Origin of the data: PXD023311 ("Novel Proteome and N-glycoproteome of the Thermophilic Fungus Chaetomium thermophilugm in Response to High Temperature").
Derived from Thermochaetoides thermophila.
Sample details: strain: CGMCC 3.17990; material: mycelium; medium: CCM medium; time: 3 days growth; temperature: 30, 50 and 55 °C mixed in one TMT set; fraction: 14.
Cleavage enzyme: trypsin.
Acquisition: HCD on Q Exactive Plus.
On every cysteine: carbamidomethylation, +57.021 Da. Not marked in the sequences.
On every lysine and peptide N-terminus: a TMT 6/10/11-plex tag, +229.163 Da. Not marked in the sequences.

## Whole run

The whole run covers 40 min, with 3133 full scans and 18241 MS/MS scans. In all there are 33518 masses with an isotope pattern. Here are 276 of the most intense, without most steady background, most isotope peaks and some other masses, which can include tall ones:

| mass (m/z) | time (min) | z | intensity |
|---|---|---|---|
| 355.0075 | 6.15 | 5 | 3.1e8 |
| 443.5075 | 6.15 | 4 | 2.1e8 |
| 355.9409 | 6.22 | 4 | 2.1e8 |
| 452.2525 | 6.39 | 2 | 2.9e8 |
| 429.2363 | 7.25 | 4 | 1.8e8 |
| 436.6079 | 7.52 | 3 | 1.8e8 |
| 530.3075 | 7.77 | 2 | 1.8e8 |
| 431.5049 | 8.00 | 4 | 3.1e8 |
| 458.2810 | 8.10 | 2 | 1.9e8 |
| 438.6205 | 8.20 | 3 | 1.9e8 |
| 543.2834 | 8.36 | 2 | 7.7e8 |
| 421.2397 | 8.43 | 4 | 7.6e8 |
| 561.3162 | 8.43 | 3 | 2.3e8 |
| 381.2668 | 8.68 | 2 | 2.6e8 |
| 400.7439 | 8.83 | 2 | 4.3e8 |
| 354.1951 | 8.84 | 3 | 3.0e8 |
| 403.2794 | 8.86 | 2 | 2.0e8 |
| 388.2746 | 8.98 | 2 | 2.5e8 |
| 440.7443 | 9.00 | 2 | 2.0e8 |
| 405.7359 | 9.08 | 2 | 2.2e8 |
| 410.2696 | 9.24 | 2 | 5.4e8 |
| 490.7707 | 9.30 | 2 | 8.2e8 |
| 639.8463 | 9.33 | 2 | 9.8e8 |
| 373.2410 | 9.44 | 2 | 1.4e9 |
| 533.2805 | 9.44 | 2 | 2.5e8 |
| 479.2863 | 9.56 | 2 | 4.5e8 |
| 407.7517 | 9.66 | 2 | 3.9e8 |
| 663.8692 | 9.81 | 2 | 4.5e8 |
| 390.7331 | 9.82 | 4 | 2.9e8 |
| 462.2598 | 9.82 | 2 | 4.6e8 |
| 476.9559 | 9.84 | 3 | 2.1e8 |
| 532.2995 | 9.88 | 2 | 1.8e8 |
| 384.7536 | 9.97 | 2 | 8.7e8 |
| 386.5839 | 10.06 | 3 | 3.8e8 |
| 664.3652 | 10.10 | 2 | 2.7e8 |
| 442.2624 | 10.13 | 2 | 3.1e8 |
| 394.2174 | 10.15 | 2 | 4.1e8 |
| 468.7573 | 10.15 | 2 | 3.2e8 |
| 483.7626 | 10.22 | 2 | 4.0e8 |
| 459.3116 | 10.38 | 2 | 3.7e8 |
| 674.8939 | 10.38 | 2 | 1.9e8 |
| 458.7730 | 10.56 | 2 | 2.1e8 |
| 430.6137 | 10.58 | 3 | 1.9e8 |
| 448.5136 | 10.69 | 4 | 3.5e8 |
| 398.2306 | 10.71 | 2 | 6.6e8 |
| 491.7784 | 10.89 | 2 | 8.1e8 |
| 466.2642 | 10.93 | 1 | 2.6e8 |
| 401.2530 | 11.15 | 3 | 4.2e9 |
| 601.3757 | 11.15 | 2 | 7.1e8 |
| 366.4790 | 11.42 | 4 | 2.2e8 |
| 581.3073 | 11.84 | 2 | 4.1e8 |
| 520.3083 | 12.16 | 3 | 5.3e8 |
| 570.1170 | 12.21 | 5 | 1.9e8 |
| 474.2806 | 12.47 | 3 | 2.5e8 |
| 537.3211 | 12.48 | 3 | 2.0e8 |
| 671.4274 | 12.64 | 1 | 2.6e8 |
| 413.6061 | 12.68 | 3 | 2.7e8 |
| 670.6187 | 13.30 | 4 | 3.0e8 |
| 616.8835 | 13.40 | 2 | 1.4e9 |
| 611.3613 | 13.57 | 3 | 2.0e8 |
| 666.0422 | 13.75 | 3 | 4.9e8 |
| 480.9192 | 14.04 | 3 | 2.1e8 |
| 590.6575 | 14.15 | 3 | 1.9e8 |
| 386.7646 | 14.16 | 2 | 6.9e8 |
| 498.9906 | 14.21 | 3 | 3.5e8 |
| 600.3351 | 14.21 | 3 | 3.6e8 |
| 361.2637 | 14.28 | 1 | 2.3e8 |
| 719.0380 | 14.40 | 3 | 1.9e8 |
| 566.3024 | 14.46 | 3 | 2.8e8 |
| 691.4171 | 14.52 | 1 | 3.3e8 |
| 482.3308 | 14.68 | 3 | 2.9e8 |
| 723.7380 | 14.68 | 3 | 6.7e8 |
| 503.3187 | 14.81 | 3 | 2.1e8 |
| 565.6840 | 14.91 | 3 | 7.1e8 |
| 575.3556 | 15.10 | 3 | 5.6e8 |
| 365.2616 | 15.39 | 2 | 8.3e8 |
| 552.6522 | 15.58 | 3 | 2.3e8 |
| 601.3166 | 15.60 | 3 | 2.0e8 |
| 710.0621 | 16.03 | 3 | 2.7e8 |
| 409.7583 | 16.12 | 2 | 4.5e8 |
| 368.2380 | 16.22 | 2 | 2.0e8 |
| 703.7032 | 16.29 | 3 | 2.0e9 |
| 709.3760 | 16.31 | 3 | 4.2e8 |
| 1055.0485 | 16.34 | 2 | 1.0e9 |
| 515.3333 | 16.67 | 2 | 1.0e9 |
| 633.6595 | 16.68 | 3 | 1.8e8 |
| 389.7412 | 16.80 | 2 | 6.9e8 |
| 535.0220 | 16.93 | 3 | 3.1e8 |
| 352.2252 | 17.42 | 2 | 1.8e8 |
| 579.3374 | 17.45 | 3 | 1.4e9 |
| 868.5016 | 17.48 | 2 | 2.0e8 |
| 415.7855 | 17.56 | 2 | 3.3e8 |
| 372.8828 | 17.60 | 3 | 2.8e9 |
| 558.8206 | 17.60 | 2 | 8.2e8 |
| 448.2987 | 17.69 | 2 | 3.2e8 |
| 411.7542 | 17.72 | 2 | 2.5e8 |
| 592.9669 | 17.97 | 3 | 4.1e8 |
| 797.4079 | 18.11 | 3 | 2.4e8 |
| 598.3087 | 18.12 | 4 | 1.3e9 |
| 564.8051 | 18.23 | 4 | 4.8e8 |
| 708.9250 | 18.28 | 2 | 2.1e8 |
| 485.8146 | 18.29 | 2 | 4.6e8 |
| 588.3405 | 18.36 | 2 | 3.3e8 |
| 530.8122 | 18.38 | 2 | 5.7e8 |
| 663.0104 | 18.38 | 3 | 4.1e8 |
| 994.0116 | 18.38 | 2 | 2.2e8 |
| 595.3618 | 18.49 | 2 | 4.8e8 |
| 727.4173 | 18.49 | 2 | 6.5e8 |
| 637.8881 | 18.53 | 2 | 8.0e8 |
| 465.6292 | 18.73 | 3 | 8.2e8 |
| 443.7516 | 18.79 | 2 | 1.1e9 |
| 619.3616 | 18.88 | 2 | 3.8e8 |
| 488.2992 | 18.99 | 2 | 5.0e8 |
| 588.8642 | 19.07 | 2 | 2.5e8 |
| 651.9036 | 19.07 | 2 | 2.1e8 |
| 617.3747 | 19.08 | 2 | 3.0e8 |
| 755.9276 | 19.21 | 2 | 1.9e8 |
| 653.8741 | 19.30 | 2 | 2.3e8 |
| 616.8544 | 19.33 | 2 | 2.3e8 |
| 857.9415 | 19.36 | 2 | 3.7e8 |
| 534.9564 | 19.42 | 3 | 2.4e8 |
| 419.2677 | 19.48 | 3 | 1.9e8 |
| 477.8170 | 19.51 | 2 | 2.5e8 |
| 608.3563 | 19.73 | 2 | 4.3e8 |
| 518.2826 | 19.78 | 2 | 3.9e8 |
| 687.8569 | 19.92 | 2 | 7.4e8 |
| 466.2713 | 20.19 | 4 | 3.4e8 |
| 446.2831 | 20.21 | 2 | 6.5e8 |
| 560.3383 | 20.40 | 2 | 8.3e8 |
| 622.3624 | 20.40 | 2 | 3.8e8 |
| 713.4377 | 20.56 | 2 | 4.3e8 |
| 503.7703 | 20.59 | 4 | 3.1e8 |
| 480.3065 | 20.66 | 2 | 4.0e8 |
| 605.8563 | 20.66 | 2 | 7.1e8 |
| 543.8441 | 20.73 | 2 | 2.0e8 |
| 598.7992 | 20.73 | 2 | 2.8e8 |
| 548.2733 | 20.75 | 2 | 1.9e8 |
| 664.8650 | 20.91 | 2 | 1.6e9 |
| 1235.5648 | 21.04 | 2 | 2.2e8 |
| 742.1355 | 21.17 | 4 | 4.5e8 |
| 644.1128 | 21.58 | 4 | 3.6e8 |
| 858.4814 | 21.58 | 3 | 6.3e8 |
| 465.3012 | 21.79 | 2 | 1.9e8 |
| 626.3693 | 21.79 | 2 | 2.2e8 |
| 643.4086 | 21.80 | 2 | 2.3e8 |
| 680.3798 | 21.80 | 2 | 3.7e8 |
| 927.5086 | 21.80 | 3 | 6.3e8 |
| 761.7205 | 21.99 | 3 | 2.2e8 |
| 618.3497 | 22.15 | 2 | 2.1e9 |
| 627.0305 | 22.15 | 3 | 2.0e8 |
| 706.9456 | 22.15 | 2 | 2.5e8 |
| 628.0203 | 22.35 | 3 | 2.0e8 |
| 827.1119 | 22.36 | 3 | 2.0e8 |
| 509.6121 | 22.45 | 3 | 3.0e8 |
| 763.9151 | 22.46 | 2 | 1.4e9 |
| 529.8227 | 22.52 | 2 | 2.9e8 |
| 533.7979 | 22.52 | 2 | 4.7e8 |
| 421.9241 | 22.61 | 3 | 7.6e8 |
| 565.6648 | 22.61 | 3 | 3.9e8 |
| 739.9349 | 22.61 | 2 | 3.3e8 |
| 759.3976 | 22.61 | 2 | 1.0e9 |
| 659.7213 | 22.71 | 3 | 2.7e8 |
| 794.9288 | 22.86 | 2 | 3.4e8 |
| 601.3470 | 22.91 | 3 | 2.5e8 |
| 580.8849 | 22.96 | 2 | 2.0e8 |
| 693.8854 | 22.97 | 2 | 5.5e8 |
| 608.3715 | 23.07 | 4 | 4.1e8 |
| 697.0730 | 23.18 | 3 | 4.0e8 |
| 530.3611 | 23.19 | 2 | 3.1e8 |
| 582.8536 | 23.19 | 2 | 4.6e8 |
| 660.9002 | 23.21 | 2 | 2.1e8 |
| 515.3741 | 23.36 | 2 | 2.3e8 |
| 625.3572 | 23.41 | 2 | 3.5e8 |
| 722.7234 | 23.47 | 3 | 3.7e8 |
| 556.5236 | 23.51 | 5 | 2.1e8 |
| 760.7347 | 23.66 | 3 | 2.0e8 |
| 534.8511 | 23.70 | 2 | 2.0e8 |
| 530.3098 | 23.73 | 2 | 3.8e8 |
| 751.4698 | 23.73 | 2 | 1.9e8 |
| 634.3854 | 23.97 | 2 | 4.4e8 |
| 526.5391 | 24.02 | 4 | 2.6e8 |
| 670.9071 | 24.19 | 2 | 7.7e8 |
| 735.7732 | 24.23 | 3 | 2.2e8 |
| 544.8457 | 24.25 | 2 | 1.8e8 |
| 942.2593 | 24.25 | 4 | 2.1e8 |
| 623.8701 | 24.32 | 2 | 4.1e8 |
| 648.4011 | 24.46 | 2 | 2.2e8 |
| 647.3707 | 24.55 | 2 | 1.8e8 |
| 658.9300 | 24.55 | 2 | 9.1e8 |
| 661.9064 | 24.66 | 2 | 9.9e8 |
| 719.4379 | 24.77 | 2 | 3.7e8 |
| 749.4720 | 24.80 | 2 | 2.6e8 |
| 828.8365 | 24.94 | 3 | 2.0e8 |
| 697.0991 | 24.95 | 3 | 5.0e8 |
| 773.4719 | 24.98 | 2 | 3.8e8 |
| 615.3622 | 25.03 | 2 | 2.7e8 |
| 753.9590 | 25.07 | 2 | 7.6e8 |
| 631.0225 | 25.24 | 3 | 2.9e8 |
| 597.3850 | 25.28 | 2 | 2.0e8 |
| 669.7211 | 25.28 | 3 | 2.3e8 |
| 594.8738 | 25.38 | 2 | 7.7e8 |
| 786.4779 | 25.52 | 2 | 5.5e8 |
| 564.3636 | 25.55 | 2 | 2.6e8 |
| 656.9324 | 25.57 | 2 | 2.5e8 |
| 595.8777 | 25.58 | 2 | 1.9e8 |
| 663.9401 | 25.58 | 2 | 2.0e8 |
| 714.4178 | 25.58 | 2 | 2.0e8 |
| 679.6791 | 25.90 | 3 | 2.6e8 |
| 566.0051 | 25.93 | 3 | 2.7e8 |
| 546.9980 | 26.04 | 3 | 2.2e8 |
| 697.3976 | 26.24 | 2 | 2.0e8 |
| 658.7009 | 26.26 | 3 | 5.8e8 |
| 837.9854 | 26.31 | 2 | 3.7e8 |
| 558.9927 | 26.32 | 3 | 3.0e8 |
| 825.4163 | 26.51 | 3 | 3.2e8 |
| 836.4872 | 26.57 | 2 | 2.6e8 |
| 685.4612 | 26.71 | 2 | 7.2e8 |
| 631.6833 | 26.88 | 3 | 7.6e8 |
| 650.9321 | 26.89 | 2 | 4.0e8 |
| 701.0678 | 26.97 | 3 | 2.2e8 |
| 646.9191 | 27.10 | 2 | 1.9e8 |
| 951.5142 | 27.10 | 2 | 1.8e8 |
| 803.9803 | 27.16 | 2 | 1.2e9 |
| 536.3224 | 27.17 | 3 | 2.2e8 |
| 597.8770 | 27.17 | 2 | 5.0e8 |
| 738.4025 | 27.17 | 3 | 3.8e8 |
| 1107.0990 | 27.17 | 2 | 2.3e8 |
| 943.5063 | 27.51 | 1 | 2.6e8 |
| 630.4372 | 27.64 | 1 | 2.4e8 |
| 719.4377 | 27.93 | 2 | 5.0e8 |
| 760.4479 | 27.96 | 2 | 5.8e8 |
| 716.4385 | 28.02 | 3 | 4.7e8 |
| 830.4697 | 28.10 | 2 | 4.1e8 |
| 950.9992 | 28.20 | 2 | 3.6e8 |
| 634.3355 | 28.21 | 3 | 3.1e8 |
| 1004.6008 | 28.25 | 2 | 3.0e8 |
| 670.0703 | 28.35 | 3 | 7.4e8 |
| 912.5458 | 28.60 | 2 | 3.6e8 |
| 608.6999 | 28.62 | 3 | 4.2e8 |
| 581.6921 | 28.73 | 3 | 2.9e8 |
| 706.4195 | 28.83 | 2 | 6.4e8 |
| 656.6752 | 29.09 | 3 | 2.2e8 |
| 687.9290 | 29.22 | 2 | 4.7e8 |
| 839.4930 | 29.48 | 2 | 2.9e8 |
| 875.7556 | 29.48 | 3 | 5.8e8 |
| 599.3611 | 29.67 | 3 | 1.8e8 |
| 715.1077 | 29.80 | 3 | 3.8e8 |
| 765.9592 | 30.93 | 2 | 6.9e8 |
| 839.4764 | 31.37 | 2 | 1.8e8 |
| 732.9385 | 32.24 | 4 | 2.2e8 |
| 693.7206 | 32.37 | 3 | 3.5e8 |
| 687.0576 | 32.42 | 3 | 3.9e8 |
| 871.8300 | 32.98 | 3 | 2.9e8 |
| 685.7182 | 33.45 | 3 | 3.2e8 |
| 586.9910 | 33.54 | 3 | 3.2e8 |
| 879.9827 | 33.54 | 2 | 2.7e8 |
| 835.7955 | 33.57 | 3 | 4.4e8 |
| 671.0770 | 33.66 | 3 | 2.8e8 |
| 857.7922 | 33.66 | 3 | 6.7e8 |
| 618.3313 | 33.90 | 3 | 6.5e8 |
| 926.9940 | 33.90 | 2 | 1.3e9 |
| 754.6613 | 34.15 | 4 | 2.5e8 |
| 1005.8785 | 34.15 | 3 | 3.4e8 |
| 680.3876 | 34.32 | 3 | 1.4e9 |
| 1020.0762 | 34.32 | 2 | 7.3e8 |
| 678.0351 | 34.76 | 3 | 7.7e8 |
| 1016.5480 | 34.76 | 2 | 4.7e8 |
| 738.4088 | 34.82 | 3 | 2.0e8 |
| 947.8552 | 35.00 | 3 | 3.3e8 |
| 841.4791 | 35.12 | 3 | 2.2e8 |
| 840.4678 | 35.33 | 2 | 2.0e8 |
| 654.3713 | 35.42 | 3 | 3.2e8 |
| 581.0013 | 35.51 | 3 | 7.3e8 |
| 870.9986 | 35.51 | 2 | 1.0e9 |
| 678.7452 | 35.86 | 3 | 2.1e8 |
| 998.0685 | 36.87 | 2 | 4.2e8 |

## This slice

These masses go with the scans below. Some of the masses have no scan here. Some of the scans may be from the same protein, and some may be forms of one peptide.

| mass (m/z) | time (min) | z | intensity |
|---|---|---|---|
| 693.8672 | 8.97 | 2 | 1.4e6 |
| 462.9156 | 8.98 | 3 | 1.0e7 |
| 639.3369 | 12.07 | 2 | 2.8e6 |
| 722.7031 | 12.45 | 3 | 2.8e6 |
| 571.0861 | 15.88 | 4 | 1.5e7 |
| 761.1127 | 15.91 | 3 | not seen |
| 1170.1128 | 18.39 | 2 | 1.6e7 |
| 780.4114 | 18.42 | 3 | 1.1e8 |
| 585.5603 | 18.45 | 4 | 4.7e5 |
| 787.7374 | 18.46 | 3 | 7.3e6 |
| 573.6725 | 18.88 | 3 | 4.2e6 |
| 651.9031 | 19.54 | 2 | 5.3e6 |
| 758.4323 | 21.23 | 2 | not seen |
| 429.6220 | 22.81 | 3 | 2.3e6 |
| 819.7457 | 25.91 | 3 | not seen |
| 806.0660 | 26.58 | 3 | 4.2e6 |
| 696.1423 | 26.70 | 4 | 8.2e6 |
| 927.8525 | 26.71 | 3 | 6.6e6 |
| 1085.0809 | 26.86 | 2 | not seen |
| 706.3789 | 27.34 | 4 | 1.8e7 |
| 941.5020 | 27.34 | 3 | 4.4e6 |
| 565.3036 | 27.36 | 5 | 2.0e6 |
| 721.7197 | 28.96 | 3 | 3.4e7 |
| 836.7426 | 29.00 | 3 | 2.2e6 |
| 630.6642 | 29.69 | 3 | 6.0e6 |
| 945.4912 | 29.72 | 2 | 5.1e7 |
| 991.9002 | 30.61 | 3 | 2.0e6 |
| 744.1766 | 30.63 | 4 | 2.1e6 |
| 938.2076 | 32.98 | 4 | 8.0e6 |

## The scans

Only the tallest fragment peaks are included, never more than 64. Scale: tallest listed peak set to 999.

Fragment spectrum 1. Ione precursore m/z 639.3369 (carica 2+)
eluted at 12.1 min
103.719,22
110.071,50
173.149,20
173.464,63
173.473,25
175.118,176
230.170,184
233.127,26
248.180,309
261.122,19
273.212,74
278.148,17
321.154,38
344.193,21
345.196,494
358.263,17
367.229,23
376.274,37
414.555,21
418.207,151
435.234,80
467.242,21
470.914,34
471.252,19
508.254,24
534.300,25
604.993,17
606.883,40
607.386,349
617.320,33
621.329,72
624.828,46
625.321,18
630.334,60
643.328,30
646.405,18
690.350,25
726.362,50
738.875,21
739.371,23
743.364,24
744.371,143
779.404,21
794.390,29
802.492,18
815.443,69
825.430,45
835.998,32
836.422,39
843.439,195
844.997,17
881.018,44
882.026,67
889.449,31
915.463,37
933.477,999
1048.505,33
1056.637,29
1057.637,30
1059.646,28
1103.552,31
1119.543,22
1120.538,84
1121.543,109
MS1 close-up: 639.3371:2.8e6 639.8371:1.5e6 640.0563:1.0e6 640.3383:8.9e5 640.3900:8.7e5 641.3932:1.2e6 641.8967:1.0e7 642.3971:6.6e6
Peak identities:
175.118,y1
435.234,y3
534.300,y4
779.404,y7
836.422,y8
933.477,y9
467.242,y9++
345.196,b1
643.328,b5
744.371,b6
843.439,b7
1103.552,b9
321.154,y2-NH3
418.207,y3-NH3
915.463,y9-H2O
726.362,b6-H2O
825.430,b7-H2O
815.443,a7
630.334,precursor-H2O++
233.127,internal-PY-CO
261.122,internal-PY
230.170,cleaved tag
Possible identities: {"DPGGSTVPYR": 0.99}
From: PhoD-like phosphatase domain-containing protein (CTHT_0073660, G0SHX0, Chaetomium thermophilum)

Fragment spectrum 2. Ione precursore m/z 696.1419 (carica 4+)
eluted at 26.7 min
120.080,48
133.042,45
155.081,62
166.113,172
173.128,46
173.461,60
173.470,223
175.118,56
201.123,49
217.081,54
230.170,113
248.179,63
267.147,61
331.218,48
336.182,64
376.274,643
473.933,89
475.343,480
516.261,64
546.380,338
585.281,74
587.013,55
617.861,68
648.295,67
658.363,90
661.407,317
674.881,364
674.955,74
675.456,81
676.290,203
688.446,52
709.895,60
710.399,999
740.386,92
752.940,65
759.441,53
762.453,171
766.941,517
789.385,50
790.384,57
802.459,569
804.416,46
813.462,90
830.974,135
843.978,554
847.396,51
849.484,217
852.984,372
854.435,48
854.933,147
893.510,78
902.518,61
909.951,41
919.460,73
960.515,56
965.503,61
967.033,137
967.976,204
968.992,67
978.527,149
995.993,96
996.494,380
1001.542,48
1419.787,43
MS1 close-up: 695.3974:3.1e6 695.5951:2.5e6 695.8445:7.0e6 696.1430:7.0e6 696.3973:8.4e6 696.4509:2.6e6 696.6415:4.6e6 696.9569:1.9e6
Peak identities:
376.274,y1
475.343,y2
546.380,y3
661.407,y4
762.453,y5
849.484,y6
978.527,y7
331.218,b1
617.861,b9++
674.881,b10++
1419.787,b11
710.399,b11++
766.941,b12++
802.459,b13++
852.984,b14++
902.518,b15++
967.033,b16++
960.515,y7-H2O
843.978,b14-H2O++
893.510,b15-H2O++
1001.542,b17-H2O++
173.128,internal-TV-CO
201.123,internal-TV
217.081,internal-ES
120.080,F immonium
230.170,cleaved tag
Possible identities: {"TFVRPIYAGNAIATVESTDAVK": 0.99}
From: Probable electron transfer flavoprotein subunit alpha (CTHT_0034170, G0S648, Chaetomium thermophilum)

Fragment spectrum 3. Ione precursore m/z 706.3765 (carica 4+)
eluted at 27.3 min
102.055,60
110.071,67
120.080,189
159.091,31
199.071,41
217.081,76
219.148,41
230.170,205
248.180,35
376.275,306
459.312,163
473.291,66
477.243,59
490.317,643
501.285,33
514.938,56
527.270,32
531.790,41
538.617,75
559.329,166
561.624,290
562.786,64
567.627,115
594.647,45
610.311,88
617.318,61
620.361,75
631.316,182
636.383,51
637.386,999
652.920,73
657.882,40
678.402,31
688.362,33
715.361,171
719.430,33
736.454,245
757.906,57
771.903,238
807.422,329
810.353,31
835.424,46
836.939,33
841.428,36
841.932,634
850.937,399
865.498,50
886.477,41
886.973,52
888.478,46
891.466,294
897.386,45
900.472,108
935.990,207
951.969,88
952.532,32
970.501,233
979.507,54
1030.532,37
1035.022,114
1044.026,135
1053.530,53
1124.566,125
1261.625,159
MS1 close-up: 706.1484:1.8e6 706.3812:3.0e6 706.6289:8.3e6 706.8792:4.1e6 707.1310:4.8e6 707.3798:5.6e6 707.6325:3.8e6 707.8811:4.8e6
Peak identities:
376.275,y1
490.317,y2
637.386,y3
736.454,y4
865.498,y5
952.532,y6
841.428,y22+++
610.311,b4
1053.530,b8
527.270,b8++
1124.566,b9
562.786,b9++
1261.625,b10
631.316,b10++
715.361,b12++
477.243,b12+++
771.903,b13++
514.938,b13+++
807.422,b14++
538.617,b14+++
850.937,b15++
567.627,b15+++
900.472,b16++
935.990,b17++
979.507,b18++
1044.026,b19++
473.291,y2-NH3
620.361,y3-NH3
719.430,y4-NH3
841.932,b15-H2O++
891.466,b16-H2O++
970.501,b18-H2O++
1035.022,b19-H2O++
199.071,internal-SE-H2O
217.081,internal-SE
102.055,E immonium
110.071,H immonium
120.080,F immonium
159.091,W immonium
230.170,cleaved tag
Possible identities: {"AGHDGTWVAHPALASVASEVFNK": 0.99}
From: Malate synthase (CTHT_0012510, G0S166, Chaetomium thermophilum)

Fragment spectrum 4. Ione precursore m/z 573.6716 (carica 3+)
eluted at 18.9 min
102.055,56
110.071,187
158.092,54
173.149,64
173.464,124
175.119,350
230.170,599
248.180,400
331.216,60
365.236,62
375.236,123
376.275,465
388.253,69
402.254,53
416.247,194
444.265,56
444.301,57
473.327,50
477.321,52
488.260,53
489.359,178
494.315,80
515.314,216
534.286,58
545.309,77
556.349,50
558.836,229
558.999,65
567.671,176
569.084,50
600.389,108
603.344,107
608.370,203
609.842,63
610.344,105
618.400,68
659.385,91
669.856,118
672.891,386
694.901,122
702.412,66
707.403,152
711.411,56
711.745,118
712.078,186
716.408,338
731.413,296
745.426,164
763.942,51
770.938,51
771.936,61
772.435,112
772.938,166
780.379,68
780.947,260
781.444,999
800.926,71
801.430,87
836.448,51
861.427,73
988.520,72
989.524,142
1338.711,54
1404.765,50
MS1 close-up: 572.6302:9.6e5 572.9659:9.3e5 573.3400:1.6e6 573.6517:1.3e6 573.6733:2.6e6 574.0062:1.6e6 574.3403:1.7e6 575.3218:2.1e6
Peak identities:
175.119,y1
375.236,y3
603.344,y5
861.427,y7
609.842,y8++
659.385,y9++
694.901,y10++
331.216,b1
402.254,b2
494.315,b5++
558.836,b6++
608.370,b7++
672.891,b8++
716.408,b9++
158.092,y1-NH3
707.403,b9-H2O++
763.942,b10-H2O++
473.327,a3
567.671,precursor-H2O+++
102.055,E immonium
230.170,cleaved tag
Possible identities: {"TAVKEEVESLR": 0.99}
From: Uncharacterized protein (CTHT_0007400, G0RYP3, Chaetomium thermophilum)

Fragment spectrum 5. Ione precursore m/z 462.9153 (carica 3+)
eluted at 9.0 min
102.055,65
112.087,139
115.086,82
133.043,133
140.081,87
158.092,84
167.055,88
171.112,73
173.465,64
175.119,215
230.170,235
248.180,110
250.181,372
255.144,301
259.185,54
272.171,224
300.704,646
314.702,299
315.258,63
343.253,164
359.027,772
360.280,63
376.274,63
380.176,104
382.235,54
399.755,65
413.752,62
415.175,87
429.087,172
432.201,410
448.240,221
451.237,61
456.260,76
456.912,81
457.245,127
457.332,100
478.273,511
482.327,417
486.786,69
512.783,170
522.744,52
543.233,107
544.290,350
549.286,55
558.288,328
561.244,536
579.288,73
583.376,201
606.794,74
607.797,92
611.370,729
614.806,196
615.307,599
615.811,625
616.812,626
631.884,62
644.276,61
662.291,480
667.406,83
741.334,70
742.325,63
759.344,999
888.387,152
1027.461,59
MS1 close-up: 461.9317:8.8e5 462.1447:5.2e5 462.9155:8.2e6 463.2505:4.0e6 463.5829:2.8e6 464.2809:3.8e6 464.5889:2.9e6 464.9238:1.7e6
Peak identities:
175.119,y1
272.171,y2
432.201,y3
561.244,y4
662.291,y5
759.344,y6
380.176,y6++
888.387,y7
522.744,y8++
343.253,b1
250.181,b2++
314.702,b3++
413.752,b5++
478.273,b6++
558.288,b7++
158.092,y1-NH3
255.144,y2-NH3
415.175,y3-NH3
543.233,y4-H2O
644.276,y5-H2O
741.334,y6-H2O
1027.461,y8-NH3
482.327,b2-NH3
611.370,b3-NH3
549.286,b7-H2O++
315.258,a1
456.912,precursor-H2O+++
457.245,precursor-NH3+++
102.055,E immonium
112.087,R-NH3 immonium
133.043,C(cam) immonium
230.170,cleaved tag
Possible identities: {"IREPTECPR": 0.99}
From: DNA replication licensing factor MCM4 (CTHT_0057150, G0SCG6, Chaetomium thermophilum)

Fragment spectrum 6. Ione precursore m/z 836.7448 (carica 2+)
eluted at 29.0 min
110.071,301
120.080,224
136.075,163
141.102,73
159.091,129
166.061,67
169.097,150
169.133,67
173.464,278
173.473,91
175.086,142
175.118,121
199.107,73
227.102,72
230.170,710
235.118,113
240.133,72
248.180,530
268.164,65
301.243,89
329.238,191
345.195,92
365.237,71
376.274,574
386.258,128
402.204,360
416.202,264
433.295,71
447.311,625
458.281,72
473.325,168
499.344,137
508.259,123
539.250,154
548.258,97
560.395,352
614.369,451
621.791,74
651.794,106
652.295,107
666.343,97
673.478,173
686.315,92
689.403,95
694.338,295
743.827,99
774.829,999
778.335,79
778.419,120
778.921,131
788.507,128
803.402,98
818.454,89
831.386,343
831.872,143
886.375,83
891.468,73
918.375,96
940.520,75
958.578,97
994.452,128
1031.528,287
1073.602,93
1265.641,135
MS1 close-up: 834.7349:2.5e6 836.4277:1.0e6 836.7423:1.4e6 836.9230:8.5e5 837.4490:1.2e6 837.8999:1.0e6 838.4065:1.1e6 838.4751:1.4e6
Peak identities: nothing assigned
Possible identities: unknown

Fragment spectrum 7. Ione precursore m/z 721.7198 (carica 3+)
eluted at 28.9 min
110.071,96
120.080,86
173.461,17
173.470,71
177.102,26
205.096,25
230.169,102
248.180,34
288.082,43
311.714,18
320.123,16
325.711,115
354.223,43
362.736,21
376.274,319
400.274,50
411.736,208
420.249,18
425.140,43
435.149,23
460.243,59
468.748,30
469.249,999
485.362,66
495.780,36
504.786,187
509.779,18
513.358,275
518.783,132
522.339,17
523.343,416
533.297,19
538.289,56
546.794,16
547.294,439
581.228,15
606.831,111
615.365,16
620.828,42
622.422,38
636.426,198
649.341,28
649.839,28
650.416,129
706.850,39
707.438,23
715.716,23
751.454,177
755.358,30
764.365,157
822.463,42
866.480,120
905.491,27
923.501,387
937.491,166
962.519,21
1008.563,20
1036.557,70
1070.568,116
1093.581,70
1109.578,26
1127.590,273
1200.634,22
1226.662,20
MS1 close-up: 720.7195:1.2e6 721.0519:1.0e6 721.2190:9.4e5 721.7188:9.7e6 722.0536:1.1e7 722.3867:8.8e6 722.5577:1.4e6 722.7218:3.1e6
Peak identities:
376.274,y1
523.343,y2
636.426,y3
751.454,y4
866.480,y5
923.501,y6
1070.568,y7
1127.590,y8
1226.662,y9
400.274,b2
513.358,b3
650.416,b4
325.711,b4++
707.438,b5
354.223,b5++
822.463,b6
411.736,b6++
937.491,b7
469.249,b7++
1036.557,b8
518.783,b8++
1093.581,b9
547.294,b9++
620.828,b10++
649.341,b11++
706.850,b12++
764.365,b13++
905.491,y6-H2O
1109.578,y8-H2O
460.243,b7-H2O++
509.779,b8-H2O++
538.289,b9-H2O++
755.358,b13-H2O++
485.362,a3
622.422,a4
1008.563,a8
715.716,precursor-H2O+++
177.102,internal-GF-CO
205.096,internal-GF
288.082,internal-GDD
320.123,internal-FGD
425.140,internal-HGDD
435.149,internal-FGDD
110.071,H immonium
120.080,F immonium
230.169,cleaved tag
649.839,b11++ iso1
Possible identities: {"LGIHGDDVGFGDDLFK": 0.99}
From: Uncharacterized protein (CTHT_0013260, G0S1E0, Chaetomium thermophilum)

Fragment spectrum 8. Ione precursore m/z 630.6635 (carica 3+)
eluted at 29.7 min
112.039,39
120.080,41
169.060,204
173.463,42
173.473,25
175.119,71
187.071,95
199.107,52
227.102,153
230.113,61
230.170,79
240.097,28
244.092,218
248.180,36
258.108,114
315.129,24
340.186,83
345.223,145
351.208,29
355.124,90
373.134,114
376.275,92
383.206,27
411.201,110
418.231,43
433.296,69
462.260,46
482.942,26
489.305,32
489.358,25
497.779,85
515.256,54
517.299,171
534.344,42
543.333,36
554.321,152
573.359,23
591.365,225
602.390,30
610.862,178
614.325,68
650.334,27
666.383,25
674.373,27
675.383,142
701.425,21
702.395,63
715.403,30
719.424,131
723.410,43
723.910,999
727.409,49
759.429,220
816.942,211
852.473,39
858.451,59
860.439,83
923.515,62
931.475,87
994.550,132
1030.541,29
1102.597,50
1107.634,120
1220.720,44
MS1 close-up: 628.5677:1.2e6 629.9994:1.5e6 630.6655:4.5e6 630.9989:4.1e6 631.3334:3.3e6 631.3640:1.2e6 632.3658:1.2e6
Peak identities:
175.119,y1
515.256,y5
614.325,y6
727.409,y7
858.451,y8
543.333,b3
674.373,b4
860.439,b6
931.475,b7
1030.541,b8
230.170,cleaved tag
675.383,b4 iso1
Possible identities: {"ALEMEGAVMIVGEGPR at M+2": 0.90}
From: DNA replication licensing factor MCM4 (CTHT_0057150, G0SCG6, Chaetomium thermophilum)

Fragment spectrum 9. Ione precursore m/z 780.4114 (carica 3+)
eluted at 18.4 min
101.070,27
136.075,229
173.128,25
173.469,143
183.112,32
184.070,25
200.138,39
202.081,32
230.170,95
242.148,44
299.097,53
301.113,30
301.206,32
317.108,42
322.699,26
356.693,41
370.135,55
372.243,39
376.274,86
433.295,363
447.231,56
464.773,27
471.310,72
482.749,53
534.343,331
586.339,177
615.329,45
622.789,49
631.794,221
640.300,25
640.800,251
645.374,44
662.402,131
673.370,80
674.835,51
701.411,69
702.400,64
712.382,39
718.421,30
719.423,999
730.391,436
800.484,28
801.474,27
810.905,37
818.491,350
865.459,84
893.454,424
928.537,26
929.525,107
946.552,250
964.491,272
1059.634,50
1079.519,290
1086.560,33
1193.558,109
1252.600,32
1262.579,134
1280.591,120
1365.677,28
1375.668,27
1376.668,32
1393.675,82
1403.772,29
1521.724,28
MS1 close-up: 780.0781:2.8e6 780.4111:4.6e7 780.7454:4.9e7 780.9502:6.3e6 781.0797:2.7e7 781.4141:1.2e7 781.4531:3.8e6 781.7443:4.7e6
Peak identities:
376.274,y1
433.295,y2
534.343,y3
662.402,y4
719.423,y5
818.491,y6
946.552,y7
1059.634,y8
301.206,b1
372.243,b2
471.310,b3
586.339,b4
673.370,b5
730.391,b6
893.454,b7
964.491,b8
1079.519,b9
1193.558,b10
1280.591,b11
1393.675,b12
1521.724,b13
645.374,y4-NH3
322.699,y4-H2O++
701.411,y5-H2O
702.400,y5-NH3
800.484,y6-H2O
928.537,y7-H2O
929.525,y7-NH3
464.773,y7-H2O++
712.382,b6-H2O
1262.579,b11-H2O
1375.668,b12-H2O
865.459,a7
1252.600,a11
1365.677,a12
184.070,internal-NS-H2O
202.081,internal-NS
242.148,internal-LQ
299.097,internal-DNS-H2O
301.113,internal-ADN
317.108,internal-DNS
101.070,Q immonium
136.075,Y immonium
230.170,cleaved tag
1376.668,b12-H2O iso1
Possible identities: {"AAVDSGYADNSLQVGQTGK": 0.99}
From: Probable electron transfer flavoprotein subunit alpha (CTHT_0034170, G0S648, Chaetomium thermophilum)

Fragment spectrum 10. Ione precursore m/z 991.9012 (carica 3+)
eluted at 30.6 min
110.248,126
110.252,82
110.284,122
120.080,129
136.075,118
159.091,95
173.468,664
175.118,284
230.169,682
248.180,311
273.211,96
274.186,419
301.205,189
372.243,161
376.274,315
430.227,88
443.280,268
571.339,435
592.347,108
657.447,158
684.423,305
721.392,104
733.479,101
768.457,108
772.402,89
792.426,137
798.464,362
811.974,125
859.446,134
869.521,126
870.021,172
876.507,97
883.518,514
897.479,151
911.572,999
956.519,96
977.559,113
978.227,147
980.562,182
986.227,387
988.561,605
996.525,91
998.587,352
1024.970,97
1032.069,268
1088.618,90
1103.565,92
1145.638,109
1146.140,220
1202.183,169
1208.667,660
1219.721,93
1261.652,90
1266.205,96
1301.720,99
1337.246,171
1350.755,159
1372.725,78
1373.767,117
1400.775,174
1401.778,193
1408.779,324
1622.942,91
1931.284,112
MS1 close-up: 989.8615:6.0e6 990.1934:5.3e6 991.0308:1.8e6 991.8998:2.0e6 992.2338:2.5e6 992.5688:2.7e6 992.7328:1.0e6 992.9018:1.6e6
Peak identities:
175.118,y1
274.186,y2
897.479,y7
1208.667,y10
1622.942,y12
811.974,y12++
988.561,y15++
1032.069,y16++
1088.618,y17++
1145.638,y18++
1202.183,y19++
1266.205,y20++
1301.720,y21++
1337.246,y22++
301.205,b1
372.243,b2
443.280,b3
571.339,b4
684.423,b5
798.464,b6
998.587,b8
1408.779,b12
883.518,b13++
1350.755,b21++
980.562,b8-H2O
273.211,a1
986.227,precursor-NH3+++
768.457,internal-PQQGK
120.080,F immonium
230.169,cleaved tag
1146.140,y18++ iso1
Possible identities: {"AAAQINLSPQQGKPLTFSFIEVR": 0.99}
From: glutaminase (CTHT_0037180, G0S7W0, Chaetomium thermophilum)

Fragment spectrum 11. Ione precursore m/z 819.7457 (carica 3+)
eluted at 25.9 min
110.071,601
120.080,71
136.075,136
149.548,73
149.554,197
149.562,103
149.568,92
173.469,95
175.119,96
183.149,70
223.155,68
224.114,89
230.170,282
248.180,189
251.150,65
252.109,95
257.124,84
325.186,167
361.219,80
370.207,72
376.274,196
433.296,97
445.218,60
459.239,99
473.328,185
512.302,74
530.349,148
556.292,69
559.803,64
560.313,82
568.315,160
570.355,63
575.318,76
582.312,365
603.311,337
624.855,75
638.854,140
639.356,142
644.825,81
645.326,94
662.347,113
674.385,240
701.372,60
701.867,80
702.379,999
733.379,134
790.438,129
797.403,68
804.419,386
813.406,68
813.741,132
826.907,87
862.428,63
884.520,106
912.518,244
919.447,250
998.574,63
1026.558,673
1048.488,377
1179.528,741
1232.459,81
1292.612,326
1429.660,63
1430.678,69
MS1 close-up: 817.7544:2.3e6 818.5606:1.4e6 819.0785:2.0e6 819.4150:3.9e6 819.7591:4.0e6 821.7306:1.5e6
Peak identities:
175.119,y1
361.219,y3
662.347,y6
733.379,y7
804.419,y8
919.447,y9
1048.488,y10
1179.528,y11
1292.612,y12
1429.660,y13
603.311,b4
702.379,b5
912.518,b7
1026.558,b8
582.312,b9++
638.854,b10++
575.318,a4
674.385,a5
884.520,a7
813.406,precursor-NH3+++
223.155,internal-HL-CO
224.114,internal-NH-CO
251.150,internal-HL
252.109,internal-NH
325.186,internal-PIN
110.071,H immonium
230.170,cleaved tag
639.356,b10++ iso1
813.741,precursor-NH3+++ iso1
Possible identities: {"GVGCVPINHLMEDAATAEVSR at M+2": 0.99}
From: Malate synthase (CTHT_0012510, G0S166, Chaetomium thermophilum)

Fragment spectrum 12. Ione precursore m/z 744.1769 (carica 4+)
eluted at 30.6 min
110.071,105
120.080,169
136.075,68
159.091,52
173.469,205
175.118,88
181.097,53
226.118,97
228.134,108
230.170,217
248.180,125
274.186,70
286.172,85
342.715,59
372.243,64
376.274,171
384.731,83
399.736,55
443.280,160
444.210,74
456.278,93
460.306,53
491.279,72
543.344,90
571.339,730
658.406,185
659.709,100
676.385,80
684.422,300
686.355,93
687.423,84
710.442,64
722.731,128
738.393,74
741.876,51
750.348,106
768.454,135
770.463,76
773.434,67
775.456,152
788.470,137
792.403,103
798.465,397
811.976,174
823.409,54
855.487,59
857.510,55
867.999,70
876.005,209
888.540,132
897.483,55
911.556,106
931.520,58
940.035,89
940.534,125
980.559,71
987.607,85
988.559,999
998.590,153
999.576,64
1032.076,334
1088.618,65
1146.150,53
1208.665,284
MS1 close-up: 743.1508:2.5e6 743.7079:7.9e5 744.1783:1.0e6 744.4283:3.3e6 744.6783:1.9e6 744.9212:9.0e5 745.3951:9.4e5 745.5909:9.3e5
The same neutral mass as scan 10, at another charge and at about the same time. Recurring here: scan 10's y1, y2, y7, y10, y12++, y15++, y16++ and y17++.
Peak identities:
175.118,y1
274.186,y2
897.483,y7
1208.665,y10
811.976,y12++
876.005,y13++
940.035,y14++
988.559,y15++
1032.076,y16++
1088.618,y17++
372.243,b2
443.280,b3
571.339,b4
684.422,b5
798.465,b6
911.556,b7
931.520,y14-NH3++
543.344,a4
226.118,internal-PQ
228.134,internal-IN
768.454,internal-PQQGK
120.080,F immonium
230.170,cleaved tag
940.534,y14++ iso1
Possible identities: {"AAAQINLSPQQGKPLTFSFIEVR": 0.99}
From: glutaminase (CTHT_0037180, G0S7W0, Chaetomium thermophilum)

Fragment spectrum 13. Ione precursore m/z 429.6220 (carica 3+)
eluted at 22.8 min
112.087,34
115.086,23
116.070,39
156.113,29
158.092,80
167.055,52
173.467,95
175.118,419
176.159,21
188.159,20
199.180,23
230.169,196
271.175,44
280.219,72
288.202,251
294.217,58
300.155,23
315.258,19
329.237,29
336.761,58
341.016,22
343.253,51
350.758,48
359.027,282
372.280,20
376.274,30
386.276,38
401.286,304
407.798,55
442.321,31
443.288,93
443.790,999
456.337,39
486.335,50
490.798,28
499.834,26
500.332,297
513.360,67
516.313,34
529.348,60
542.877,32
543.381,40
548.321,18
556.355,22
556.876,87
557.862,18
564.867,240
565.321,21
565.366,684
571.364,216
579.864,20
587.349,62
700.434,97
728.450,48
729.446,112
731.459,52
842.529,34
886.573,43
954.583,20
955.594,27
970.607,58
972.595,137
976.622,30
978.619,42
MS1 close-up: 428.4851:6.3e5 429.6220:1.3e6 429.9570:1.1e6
Peak identities:
175.118,y1
288.202,y2
401.286,y3
516.313,y4
587.349,y5
700.434,y6
294.217,b1++
350.758,b2++
386.276,b3++
886.573,b4
443.790,b4++
500.332,b5++
556.876,b6++
158.092,y1-NH3
271.175,y2-NH3
300.155,internal-LAD
112.087,R-NH3 immonium
230.169,cleaved tag
Possible identities: {"KLADLLR": 0.99}
From: Putative nucleotide exchange factor (CTHT_0062080, G0SE16, Chaetomium thermophilum)

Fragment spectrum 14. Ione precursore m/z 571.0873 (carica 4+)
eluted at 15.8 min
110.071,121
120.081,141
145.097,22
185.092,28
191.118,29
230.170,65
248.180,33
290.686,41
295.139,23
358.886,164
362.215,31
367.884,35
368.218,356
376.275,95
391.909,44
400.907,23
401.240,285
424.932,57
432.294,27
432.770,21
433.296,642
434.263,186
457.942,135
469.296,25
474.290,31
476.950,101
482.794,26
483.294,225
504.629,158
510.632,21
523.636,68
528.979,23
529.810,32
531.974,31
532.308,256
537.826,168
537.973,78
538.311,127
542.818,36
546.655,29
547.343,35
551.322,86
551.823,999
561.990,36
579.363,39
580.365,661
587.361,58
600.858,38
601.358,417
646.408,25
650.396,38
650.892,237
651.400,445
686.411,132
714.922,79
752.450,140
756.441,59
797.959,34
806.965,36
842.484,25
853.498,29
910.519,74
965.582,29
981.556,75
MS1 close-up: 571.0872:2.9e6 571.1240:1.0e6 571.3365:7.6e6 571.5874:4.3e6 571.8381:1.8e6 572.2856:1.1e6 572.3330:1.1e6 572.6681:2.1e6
Peak identities:
376.275,y1
433.296,y2
580.365,y3
290.686,y3++
651.400,y4
752.450,y5
853.498,y6
910.519,y7
981.556,y8
432.770,b4++
965.582,b5
483.294,b5++
551.823,b6++
368.218,b6+++
601.358,b7++
401.240,b7+++
650.892,b8++
434.263,b8+++
686.411,b9++
457.942,b9+++
714.922,b10++
476.950,b10+++
510.632,b11+++
474.290,b5-H2O++
542.818,b6-H2O++
756.441,b11-H2O++
806.965,b12-H2O++
842.484,b13-H2O++
110.071,H immonium
120.081,F immonium
230.170,cleaved tag
Possible identities: {"KGGYTHVVAGTTAFGK": 0.99}
From: Probable electron transfer flavoprotein subunit alpha (CTHT_0034170, G0S648, Chaetomium thermophilum)

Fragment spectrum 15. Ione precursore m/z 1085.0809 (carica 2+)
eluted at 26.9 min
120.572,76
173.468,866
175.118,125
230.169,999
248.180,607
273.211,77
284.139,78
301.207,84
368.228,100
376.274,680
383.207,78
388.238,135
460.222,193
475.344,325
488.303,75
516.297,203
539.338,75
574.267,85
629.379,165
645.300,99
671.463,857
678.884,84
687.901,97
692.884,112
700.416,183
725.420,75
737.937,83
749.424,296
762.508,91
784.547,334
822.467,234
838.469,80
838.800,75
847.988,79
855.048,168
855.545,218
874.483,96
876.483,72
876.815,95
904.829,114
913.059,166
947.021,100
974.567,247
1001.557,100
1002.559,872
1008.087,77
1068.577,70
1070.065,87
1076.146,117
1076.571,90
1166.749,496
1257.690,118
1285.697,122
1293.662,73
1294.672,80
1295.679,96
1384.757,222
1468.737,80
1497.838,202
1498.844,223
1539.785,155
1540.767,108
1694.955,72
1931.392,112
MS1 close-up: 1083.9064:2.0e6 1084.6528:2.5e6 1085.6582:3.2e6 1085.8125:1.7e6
Peak identities:
175.118,y1
1294.672,y11
1468.737,y13
1539.785,y14
301.207,b1
388.238,b2
516.297,b3
629.379,b4
700.416,b5
874.483,b7
368.228,y3-NH3
273.211,a1
488.303,a3
230.169,cleaved tag
1295.679,y11 iso1
Possible identities: {"ASQLASSPLFYQSSSPLR at M+1": 0.90}
From: DNA replication licensing factor MCM4 (CTHT_0057150, G0SCG6, Chaetomium thermophilum)

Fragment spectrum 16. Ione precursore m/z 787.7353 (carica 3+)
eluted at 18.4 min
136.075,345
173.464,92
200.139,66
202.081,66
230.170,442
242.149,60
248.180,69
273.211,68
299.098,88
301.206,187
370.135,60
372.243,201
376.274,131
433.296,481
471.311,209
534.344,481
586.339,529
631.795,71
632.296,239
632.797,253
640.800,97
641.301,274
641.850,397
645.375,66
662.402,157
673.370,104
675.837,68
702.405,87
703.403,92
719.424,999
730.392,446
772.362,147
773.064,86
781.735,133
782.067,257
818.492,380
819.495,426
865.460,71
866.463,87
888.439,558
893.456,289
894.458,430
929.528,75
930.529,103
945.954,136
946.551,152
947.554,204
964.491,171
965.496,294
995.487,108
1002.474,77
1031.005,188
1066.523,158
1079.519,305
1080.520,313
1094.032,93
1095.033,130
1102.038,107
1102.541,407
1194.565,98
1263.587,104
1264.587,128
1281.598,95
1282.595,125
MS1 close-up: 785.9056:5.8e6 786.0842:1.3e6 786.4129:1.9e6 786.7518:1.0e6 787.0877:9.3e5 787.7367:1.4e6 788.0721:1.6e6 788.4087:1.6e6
Peak identities: nothing assigned
Possible identities: not identified

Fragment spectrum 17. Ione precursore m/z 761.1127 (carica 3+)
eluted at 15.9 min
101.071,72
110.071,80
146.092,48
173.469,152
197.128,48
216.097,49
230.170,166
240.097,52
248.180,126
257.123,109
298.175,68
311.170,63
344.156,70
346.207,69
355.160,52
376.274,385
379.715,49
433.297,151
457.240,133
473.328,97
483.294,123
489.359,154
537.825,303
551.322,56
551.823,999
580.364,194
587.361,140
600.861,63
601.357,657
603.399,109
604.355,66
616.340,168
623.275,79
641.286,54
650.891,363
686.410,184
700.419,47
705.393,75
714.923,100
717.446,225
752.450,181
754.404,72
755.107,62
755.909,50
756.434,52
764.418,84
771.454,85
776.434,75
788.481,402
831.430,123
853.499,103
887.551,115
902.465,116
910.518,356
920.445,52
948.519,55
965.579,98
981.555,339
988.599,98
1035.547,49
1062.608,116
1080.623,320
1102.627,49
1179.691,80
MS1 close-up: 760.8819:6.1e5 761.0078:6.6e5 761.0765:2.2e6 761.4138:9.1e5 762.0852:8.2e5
Same neutral mass as scan 14, at another charge and at about the same time. Recurring here: scan 14's b10++, y1, y2, y3, y5, y6, y7 and y8.
Peak identities:
376.274,y1
433.297,y2
580.364,y3
752.450,y5
853.499,y6
910.518,y7
981.555,y8
1080.623,y9
1179.691,y10
965.579,b5
483.294,b5++
551.823,b6++
601.357,b7++
650.891,b8++
686.410,b9++
714.923,b10++
1062.608,y9-H2O
756.434,b11-H2O++
755.107,precursor-H2O+++
110.071,H immonium
230.170,cleaved tag
Possible identities: {"KGGYTHVVAGTTAFGK": 0.99}
From: Probable electron transfer flavoprotein subunit alpha (CTHT_0034170, G0S648, Chaetomium thermophilum)

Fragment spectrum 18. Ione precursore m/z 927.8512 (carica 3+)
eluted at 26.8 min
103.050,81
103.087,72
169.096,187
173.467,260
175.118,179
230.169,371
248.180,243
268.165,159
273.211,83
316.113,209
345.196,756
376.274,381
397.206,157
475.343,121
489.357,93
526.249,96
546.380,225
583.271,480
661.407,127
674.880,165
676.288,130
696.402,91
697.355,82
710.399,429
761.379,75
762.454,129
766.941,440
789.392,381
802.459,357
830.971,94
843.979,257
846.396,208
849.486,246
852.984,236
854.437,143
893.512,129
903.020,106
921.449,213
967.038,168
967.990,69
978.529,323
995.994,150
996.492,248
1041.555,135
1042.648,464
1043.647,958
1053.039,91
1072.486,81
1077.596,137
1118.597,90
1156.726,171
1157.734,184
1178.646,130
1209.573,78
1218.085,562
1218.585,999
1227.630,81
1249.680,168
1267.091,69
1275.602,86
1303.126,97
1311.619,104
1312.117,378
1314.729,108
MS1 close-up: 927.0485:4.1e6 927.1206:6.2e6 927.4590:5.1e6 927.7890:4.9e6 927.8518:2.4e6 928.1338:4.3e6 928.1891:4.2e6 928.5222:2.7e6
The same neutral mass as scan 2, at another charge and at about the same time. Recurring here: scan 2's b16++, y1, y2, y3, y4, y5, y6 and y7.
Peak identities:
376.274,y1
475.343,y2
546.380,y3
661.407,y4
762.454,y5
849.486,y6
978.529,y7
1077.596,y8
1178.646,y9
1249.680,y10
674.880,b10++
710.399,b11++
766.941,b12++
802.459,b13++
852.984,b14++
967.038,b16++
1118.597,b19++
843.979,b14-H2O++
893.512,b15-H2O++
230.169,cleaved tag
Possible identities: {"TFVRPIYAGNAIATVESTDAVK": 0.99}
From: Probable electron transfer flavoprotein subunit alpha (CTHT_0034170, G0S648, Chaetomium thermophilum)

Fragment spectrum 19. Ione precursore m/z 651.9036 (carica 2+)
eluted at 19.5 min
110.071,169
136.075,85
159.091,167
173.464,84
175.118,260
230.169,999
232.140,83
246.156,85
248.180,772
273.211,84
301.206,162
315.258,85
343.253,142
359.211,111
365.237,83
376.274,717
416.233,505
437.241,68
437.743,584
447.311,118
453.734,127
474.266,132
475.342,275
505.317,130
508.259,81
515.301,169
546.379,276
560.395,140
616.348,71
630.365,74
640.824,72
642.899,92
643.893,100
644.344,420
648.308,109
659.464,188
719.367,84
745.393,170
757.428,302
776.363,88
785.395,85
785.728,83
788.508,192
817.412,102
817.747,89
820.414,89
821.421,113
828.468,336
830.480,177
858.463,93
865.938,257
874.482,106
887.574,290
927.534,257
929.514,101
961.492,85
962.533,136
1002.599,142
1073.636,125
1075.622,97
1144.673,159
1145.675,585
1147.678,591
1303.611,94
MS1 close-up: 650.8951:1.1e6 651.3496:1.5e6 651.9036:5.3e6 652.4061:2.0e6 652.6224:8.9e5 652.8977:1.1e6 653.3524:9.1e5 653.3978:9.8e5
Peak identities:
376.274,y1
475.342,y2
546.379,y3
659.464,y4
788.508,y5
887.574,y6
1002.599,y7
301.206,b1
416.233,b2
515.301,b3
644.344,b4
757.428,b5
828.468,b6
927.534,b7
273.211,a1
616.348,a4
642.899,precursor-H2O++
230.169,cleaved tag
Possible identities: {"ADVEIAVK": 0.99}
From: Uncharacterized protein (CTHT_0007400, G0RYP3, Chaetomium thermophilum)

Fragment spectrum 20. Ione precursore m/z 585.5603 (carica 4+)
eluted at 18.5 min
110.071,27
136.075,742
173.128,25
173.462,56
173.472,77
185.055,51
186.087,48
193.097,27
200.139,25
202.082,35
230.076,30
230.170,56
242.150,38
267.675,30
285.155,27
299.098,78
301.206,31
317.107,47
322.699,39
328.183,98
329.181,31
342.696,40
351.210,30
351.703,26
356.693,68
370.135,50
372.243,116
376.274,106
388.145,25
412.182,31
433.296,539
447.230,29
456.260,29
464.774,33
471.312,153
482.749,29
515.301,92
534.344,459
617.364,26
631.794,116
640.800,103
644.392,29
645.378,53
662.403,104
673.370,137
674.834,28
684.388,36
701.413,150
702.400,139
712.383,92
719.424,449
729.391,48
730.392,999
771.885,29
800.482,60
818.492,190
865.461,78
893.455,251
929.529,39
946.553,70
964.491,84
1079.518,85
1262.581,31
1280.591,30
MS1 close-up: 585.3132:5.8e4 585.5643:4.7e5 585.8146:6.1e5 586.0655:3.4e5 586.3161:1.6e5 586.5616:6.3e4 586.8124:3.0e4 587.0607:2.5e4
Same neutral mass as scan 9, at another charge and at about the same time. The peaks in common include scan 9's b11, y1, y2, y3, y4, y5, y6 and y7.
Peak identities:
376.274,y1
433.296,y2
534.344,y3
267.675,y3++
662.403,y4
719.424,y5
818.492,y6
946.553,y7
301.206,b1
372.243,b2
471.312,b3
673.370,b5
730.392,b6
893.455,b7
964.491,b8
1079.518,b9
1280.591,b11
644.392,y4-H2O
645.378,y4-NH3
322.699,y4-H2O++
701.413,y5-H2O
702.400,y5-NH3
351.210,y5-H2O++
351.703,y5-NH3++
800.482,y6-H2O
929.529,y7-NH3
464.774,y7-H2O++
712.383,b6-H2O
1262.581,b11-H2O
865.461,a7
186.087,internal-GQ
202.082,internal-NS
230.076,internal-DN
242.150,internal-LQ
285.155,internal-QVG
299.098,internal-DNS-H2O
317.107,internal-DNS
329.181,internal-SLQ
388.145,internal-ADNS
136.075,Y immonium
230.170,cleaved tag
Possible identities: {"AAVDSGYADNSLQVGQTGK": 0.99}
From: Probable electron transfer flavoprotein subunit alpha (CTHT_0034170, G0S648, Chaetomium thermophilum)

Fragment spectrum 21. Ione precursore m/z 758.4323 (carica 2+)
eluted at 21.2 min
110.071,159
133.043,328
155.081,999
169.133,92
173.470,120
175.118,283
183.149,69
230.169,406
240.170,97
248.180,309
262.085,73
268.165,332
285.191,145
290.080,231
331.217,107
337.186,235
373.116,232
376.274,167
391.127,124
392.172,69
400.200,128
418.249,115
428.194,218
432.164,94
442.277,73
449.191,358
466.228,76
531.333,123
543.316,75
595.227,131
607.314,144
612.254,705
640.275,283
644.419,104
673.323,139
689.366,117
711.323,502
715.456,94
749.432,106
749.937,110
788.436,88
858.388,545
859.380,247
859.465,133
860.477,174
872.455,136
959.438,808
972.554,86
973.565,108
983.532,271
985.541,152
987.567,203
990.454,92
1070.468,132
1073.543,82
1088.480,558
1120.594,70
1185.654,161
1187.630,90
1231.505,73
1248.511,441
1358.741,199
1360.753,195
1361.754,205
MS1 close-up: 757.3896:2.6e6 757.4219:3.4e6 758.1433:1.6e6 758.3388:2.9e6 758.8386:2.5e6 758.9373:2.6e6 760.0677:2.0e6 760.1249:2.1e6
Peak identities:
175.118,y1
872.455,y9
985.541,y10
1185.654,y12
331.217,b1
418.249,b2
531.333,b3
644.419,b4
715.456,b5
987.567,b8
749.432,precursor-H2O++
230.169,cleaved tag
749.937,precursor-H2O++ iso1
Possible identities: {"TSILASANPIGSR": 0.90}
From: DNA replication licensing factor MCM4 (CTHT_0057150, G0SCG6, Chaetomium thermophilum)
Likely co-fragmented peptide: M(+15.99)VMPGDNVEM(+15.99)VAEIHHPIAMEPGLR, 4+, precursor 759.37. Ions: y4 442.277, b3 607.314, y9 983.532, b7 990.454, y10 1120.594

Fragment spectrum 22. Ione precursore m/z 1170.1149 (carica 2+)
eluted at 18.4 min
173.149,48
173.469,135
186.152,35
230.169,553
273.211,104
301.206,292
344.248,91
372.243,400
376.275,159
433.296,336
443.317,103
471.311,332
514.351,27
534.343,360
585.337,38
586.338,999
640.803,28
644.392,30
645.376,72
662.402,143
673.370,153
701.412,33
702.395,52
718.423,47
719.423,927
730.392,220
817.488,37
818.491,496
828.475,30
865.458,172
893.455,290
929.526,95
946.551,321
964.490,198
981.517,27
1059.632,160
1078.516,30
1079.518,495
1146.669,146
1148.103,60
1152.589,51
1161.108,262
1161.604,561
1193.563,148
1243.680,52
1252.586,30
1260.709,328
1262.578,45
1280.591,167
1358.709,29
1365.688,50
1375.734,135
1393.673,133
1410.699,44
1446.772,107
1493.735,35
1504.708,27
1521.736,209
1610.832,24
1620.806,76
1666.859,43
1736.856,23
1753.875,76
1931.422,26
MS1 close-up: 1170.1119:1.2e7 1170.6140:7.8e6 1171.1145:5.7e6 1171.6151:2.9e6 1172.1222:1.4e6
Same neutral mass as scan 9, in a different charge state and at about the same time. Recurring here: that scan's y1, y2, y3, y4, y5, y6, y7 and y8.
Peak identities:
376.275,y1
433.296,y2
534.343,y3
662.402,y4
719.423,y5
818.491,y6
946.551,y7
1059.632,y8
1146.669,y9
1260.709,y10
1375.734,y11
1446.772,y12
1666.859,y14
1753.875,y15
301.206,b1
372.243,b2
471.311,b3
586.338,b4
673.370,b5
730.392,b6
893.455,b7
964.490,b8
1079.518,b9
1193.563,b10
1280.591,b11
1393.673,b12
1521.736,b13
1620.806,b14
644.392,y4-H2O
645.376,y4-NH3
701.412,y5-H2O
702.395,y5-NH3
929.526,y7-NH3
1243.680,y10-NH3
1358.709,y11-NH3
1736.856,y15-NH3
1262.578,b11-H2O
1504.708,b13-NH3
273.211,a1
344.248,a2
443.317,a3
865.458,a7
1365.688,a12
1493.735,a13
1161.108,precursor-H2O++
1161.604,precursor-NH3++
230.169,cleaved tag
Possible identities: {"AAVDSGYADNSLQVGQTGK": 0.99}
From: Probable electron transfer flavoprotein subunit alpha (CTHT_0034170, G0S648, Chaetomium thermophilum)

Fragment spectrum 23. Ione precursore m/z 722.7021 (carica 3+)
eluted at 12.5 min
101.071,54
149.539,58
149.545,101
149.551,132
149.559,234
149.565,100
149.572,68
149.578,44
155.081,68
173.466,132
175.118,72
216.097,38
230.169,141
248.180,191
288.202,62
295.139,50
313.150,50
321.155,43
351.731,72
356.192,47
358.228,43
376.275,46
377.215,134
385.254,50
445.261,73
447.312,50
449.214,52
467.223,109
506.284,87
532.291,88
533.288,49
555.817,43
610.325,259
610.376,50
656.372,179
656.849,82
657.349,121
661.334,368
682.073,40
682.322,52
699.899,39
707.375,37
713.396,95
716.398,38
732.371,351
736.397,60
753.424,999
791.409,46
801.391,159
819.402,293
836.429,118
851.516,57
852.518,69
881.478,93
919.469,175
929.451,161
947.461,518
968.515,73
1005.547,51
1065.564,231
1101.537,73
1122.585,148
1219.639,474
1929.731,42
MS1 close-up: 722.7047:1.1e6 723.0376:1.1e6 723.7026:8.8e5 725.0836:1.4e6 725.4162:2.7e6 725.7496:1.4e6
Peak identities:
175.118,y1
288.202,y2
385.254,y3
656.372,y6
753.424,y7
377.215,y7++
881.478,y8
968.515,y9
1065.564,y10
533.288,y10++
1122.585,y11
1219.639,y12
610.325,y12++
358.228,b1
445.261,b2
532.291,b3
661.334,b4
732.371,b5
819.402,b6
947.461,b7
1101.537,b9
736.397,y7-NH3
801.391,b6-H2O
929.451,b7-H2O
791.409,a6
919.469,a7
155.081,internal-PG
216.097,internal-SQ
295.139,internal-SQP-H2O
313.150,internal-SQP
467.223,internal-PGPSQ
101.071,Q immonium
230.169,cleaved tag
Possible identities: {"QSSEASQPGPSQPPSSPLR": 0.99}
From: DNA replication licensing factor MCM4 (CTHT_0057150, G0SCG6, Chaetomium thermophilum)

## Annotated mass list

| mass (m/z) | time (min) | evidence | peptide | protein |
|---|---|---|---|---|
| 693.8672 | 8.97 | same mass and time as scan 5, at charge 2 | IREPTECPR | DNA replication licensing factor MCM4 (G0SCG6) |
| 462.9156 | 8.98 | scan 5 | IREPTECPR | DNA replication licensing factor MCM4 (G0SCG6) |
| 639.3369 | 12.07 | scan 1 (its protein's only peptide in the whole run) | DPGGSTVPYR | PhoD-like phosphatase domain-containing protein (G0SHX0) (rests on one peptide) |
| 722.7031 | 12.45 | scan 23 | QSSEASQPGPSQPPSSPLR | DNA replication licensing factor MCM4 (G0SCG6) |
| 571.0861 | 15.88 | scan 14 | KGGYTHVVAGTTAFGK | Probable electron transfer flavoprotein subunit alpha (G0S648) |
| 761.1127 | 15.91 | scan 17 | KGGYTHVVAGTTAFGK | Probable electron transfer flavoprotein subunit alpha (G0S648) |
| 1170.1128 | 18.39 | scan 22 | AAVDSGYADNSLQVGQTGK | Probable electron transfer flavoprotein subunit alpha (G0S648) |
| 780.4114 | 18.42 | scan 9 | AAVDSGYADNSLQVGQTGK | Probable electron transfer flavoprotein subunit alpha (G0S648) |
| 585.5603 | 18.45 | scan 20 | AAVDSGYADNSLQVGQTGK | Probable electron transfer flavoprotein subunit alpha (G0S648) |
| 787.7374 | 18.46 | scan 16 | not assigned | - |
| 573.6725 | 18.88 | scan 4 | TAVKEEVESLR | Uncharacterized protein (G0RYP3) |
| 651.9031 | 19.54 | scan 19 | ADVEIAVK | Uncharacterized protein (G0RYP3) |
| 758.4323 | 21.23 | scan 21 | TSILASANPIGSR | DNA replication licensing factor MCM4 (G0SCG6) |
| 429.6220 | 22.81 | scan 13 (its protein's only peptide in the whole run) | KLADLLR | Putative nucleotide exchange factor (G0SE16) (rests on one peptide) |
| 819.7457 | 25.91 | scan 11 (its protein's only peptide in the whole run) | GVGCVPINHLMEDAATAEVSR at M+2 | Malate synthase (G0S166) (rests on one peptide) |
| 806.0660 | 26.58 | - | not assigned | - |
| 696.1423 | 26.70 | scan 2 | TFVRPIYAGNAIATVESTDAVK | Probable electron transfer flavoprotein subunit alpha (G0S648) |
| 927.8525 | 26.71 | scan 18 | TFVRPIYAGNAIATVESTDAVK | Probable electron transfer flavoprotein subunit alpha (G0S648) |
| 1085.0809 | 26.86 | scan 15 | ASQLASSPLFYQSSSPLR at M+1 | DNA replication licensing factor MCM4 (G0SCG6) |
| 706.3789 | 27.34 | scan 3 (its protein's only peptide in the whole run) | AGHDGTWVAHPALASVASEVFNK | Malate synthase (G0S166) (rests on one peptide) |
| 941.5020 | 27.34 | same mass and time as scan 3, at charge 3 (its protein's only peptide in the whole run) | AGHDGTWVAHPALASVASEVFNK | Malate synthase (G0S166) (rests on one peptide) |
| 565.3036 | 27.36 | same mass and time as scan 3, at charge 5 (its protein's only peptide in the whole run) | AGHDGTWVAHPALASVASEVFNK | Malate synthase (G0S166) (rests on one peptide) |
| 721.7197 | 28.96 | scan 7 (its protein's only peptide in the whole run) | LGIHGDDVGFGDDLFK | Uncharacterized protein (G0S1E0) (rests on one peptide) |
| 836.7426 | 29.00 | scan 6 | not assigned | - |
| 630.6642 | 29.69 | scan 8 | ALEMEGAVMIVGEGPR at M+2 | DNA replication licensing factor MCM4 (G0SCG6) |
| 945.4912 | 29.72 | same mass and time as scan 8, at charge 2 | ALEMEGAVMIVGEGPR at M+2 | DNA replication licensing factor MCM4 (G0SCG6) |
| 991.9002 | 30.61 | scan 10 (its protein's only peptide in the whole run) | AAAQINLSPQQGKPLTFSFIEVR | glutaminase (G0S7W0) (rests on one peptide) |
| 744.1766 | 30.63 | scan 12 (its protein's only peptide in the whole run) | AAAQINLSPQQGKPLTFSFIEVR | glutaminase (G0S7W0) (rests on one peptide) |
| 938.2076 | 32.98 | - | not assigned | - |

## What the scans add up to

- Scans 2, 9, 14, 17, 18, 20 and 22: 3 peptides of Probable electron transfer flavoprotein subunit alpha (CTHT_0034170, G0S648, Chaetomium thermophilum). These scans cover residues 119-134, 160-181 and 268-286 of its 353 residues.
- Scans 3 and 11: 2 peptides of Malate synthase (CTHT_0012510, G0S166, Chaetomium thermophilum). These scans cover residues 362-384 and 437-457 of its 542 residues.
- Scans 4 and 19: 2 peptides of Uncharacterized protein (CTHT_0007400, G0RYP3, Chaetomium thermophilum). These scans cover residues 847-854 and 1221-1231 of its 2563 residues.
- Scans 5, 8, 15, 21 and 23: 5 peptides of DNA replication licensing factor MCM4 (CTHT_0057150, G0SCG6, Chaetomium thermophilum). These scans cover residues 32-68, 438-446, 748-760 and 993-1008 of its 1017 residues.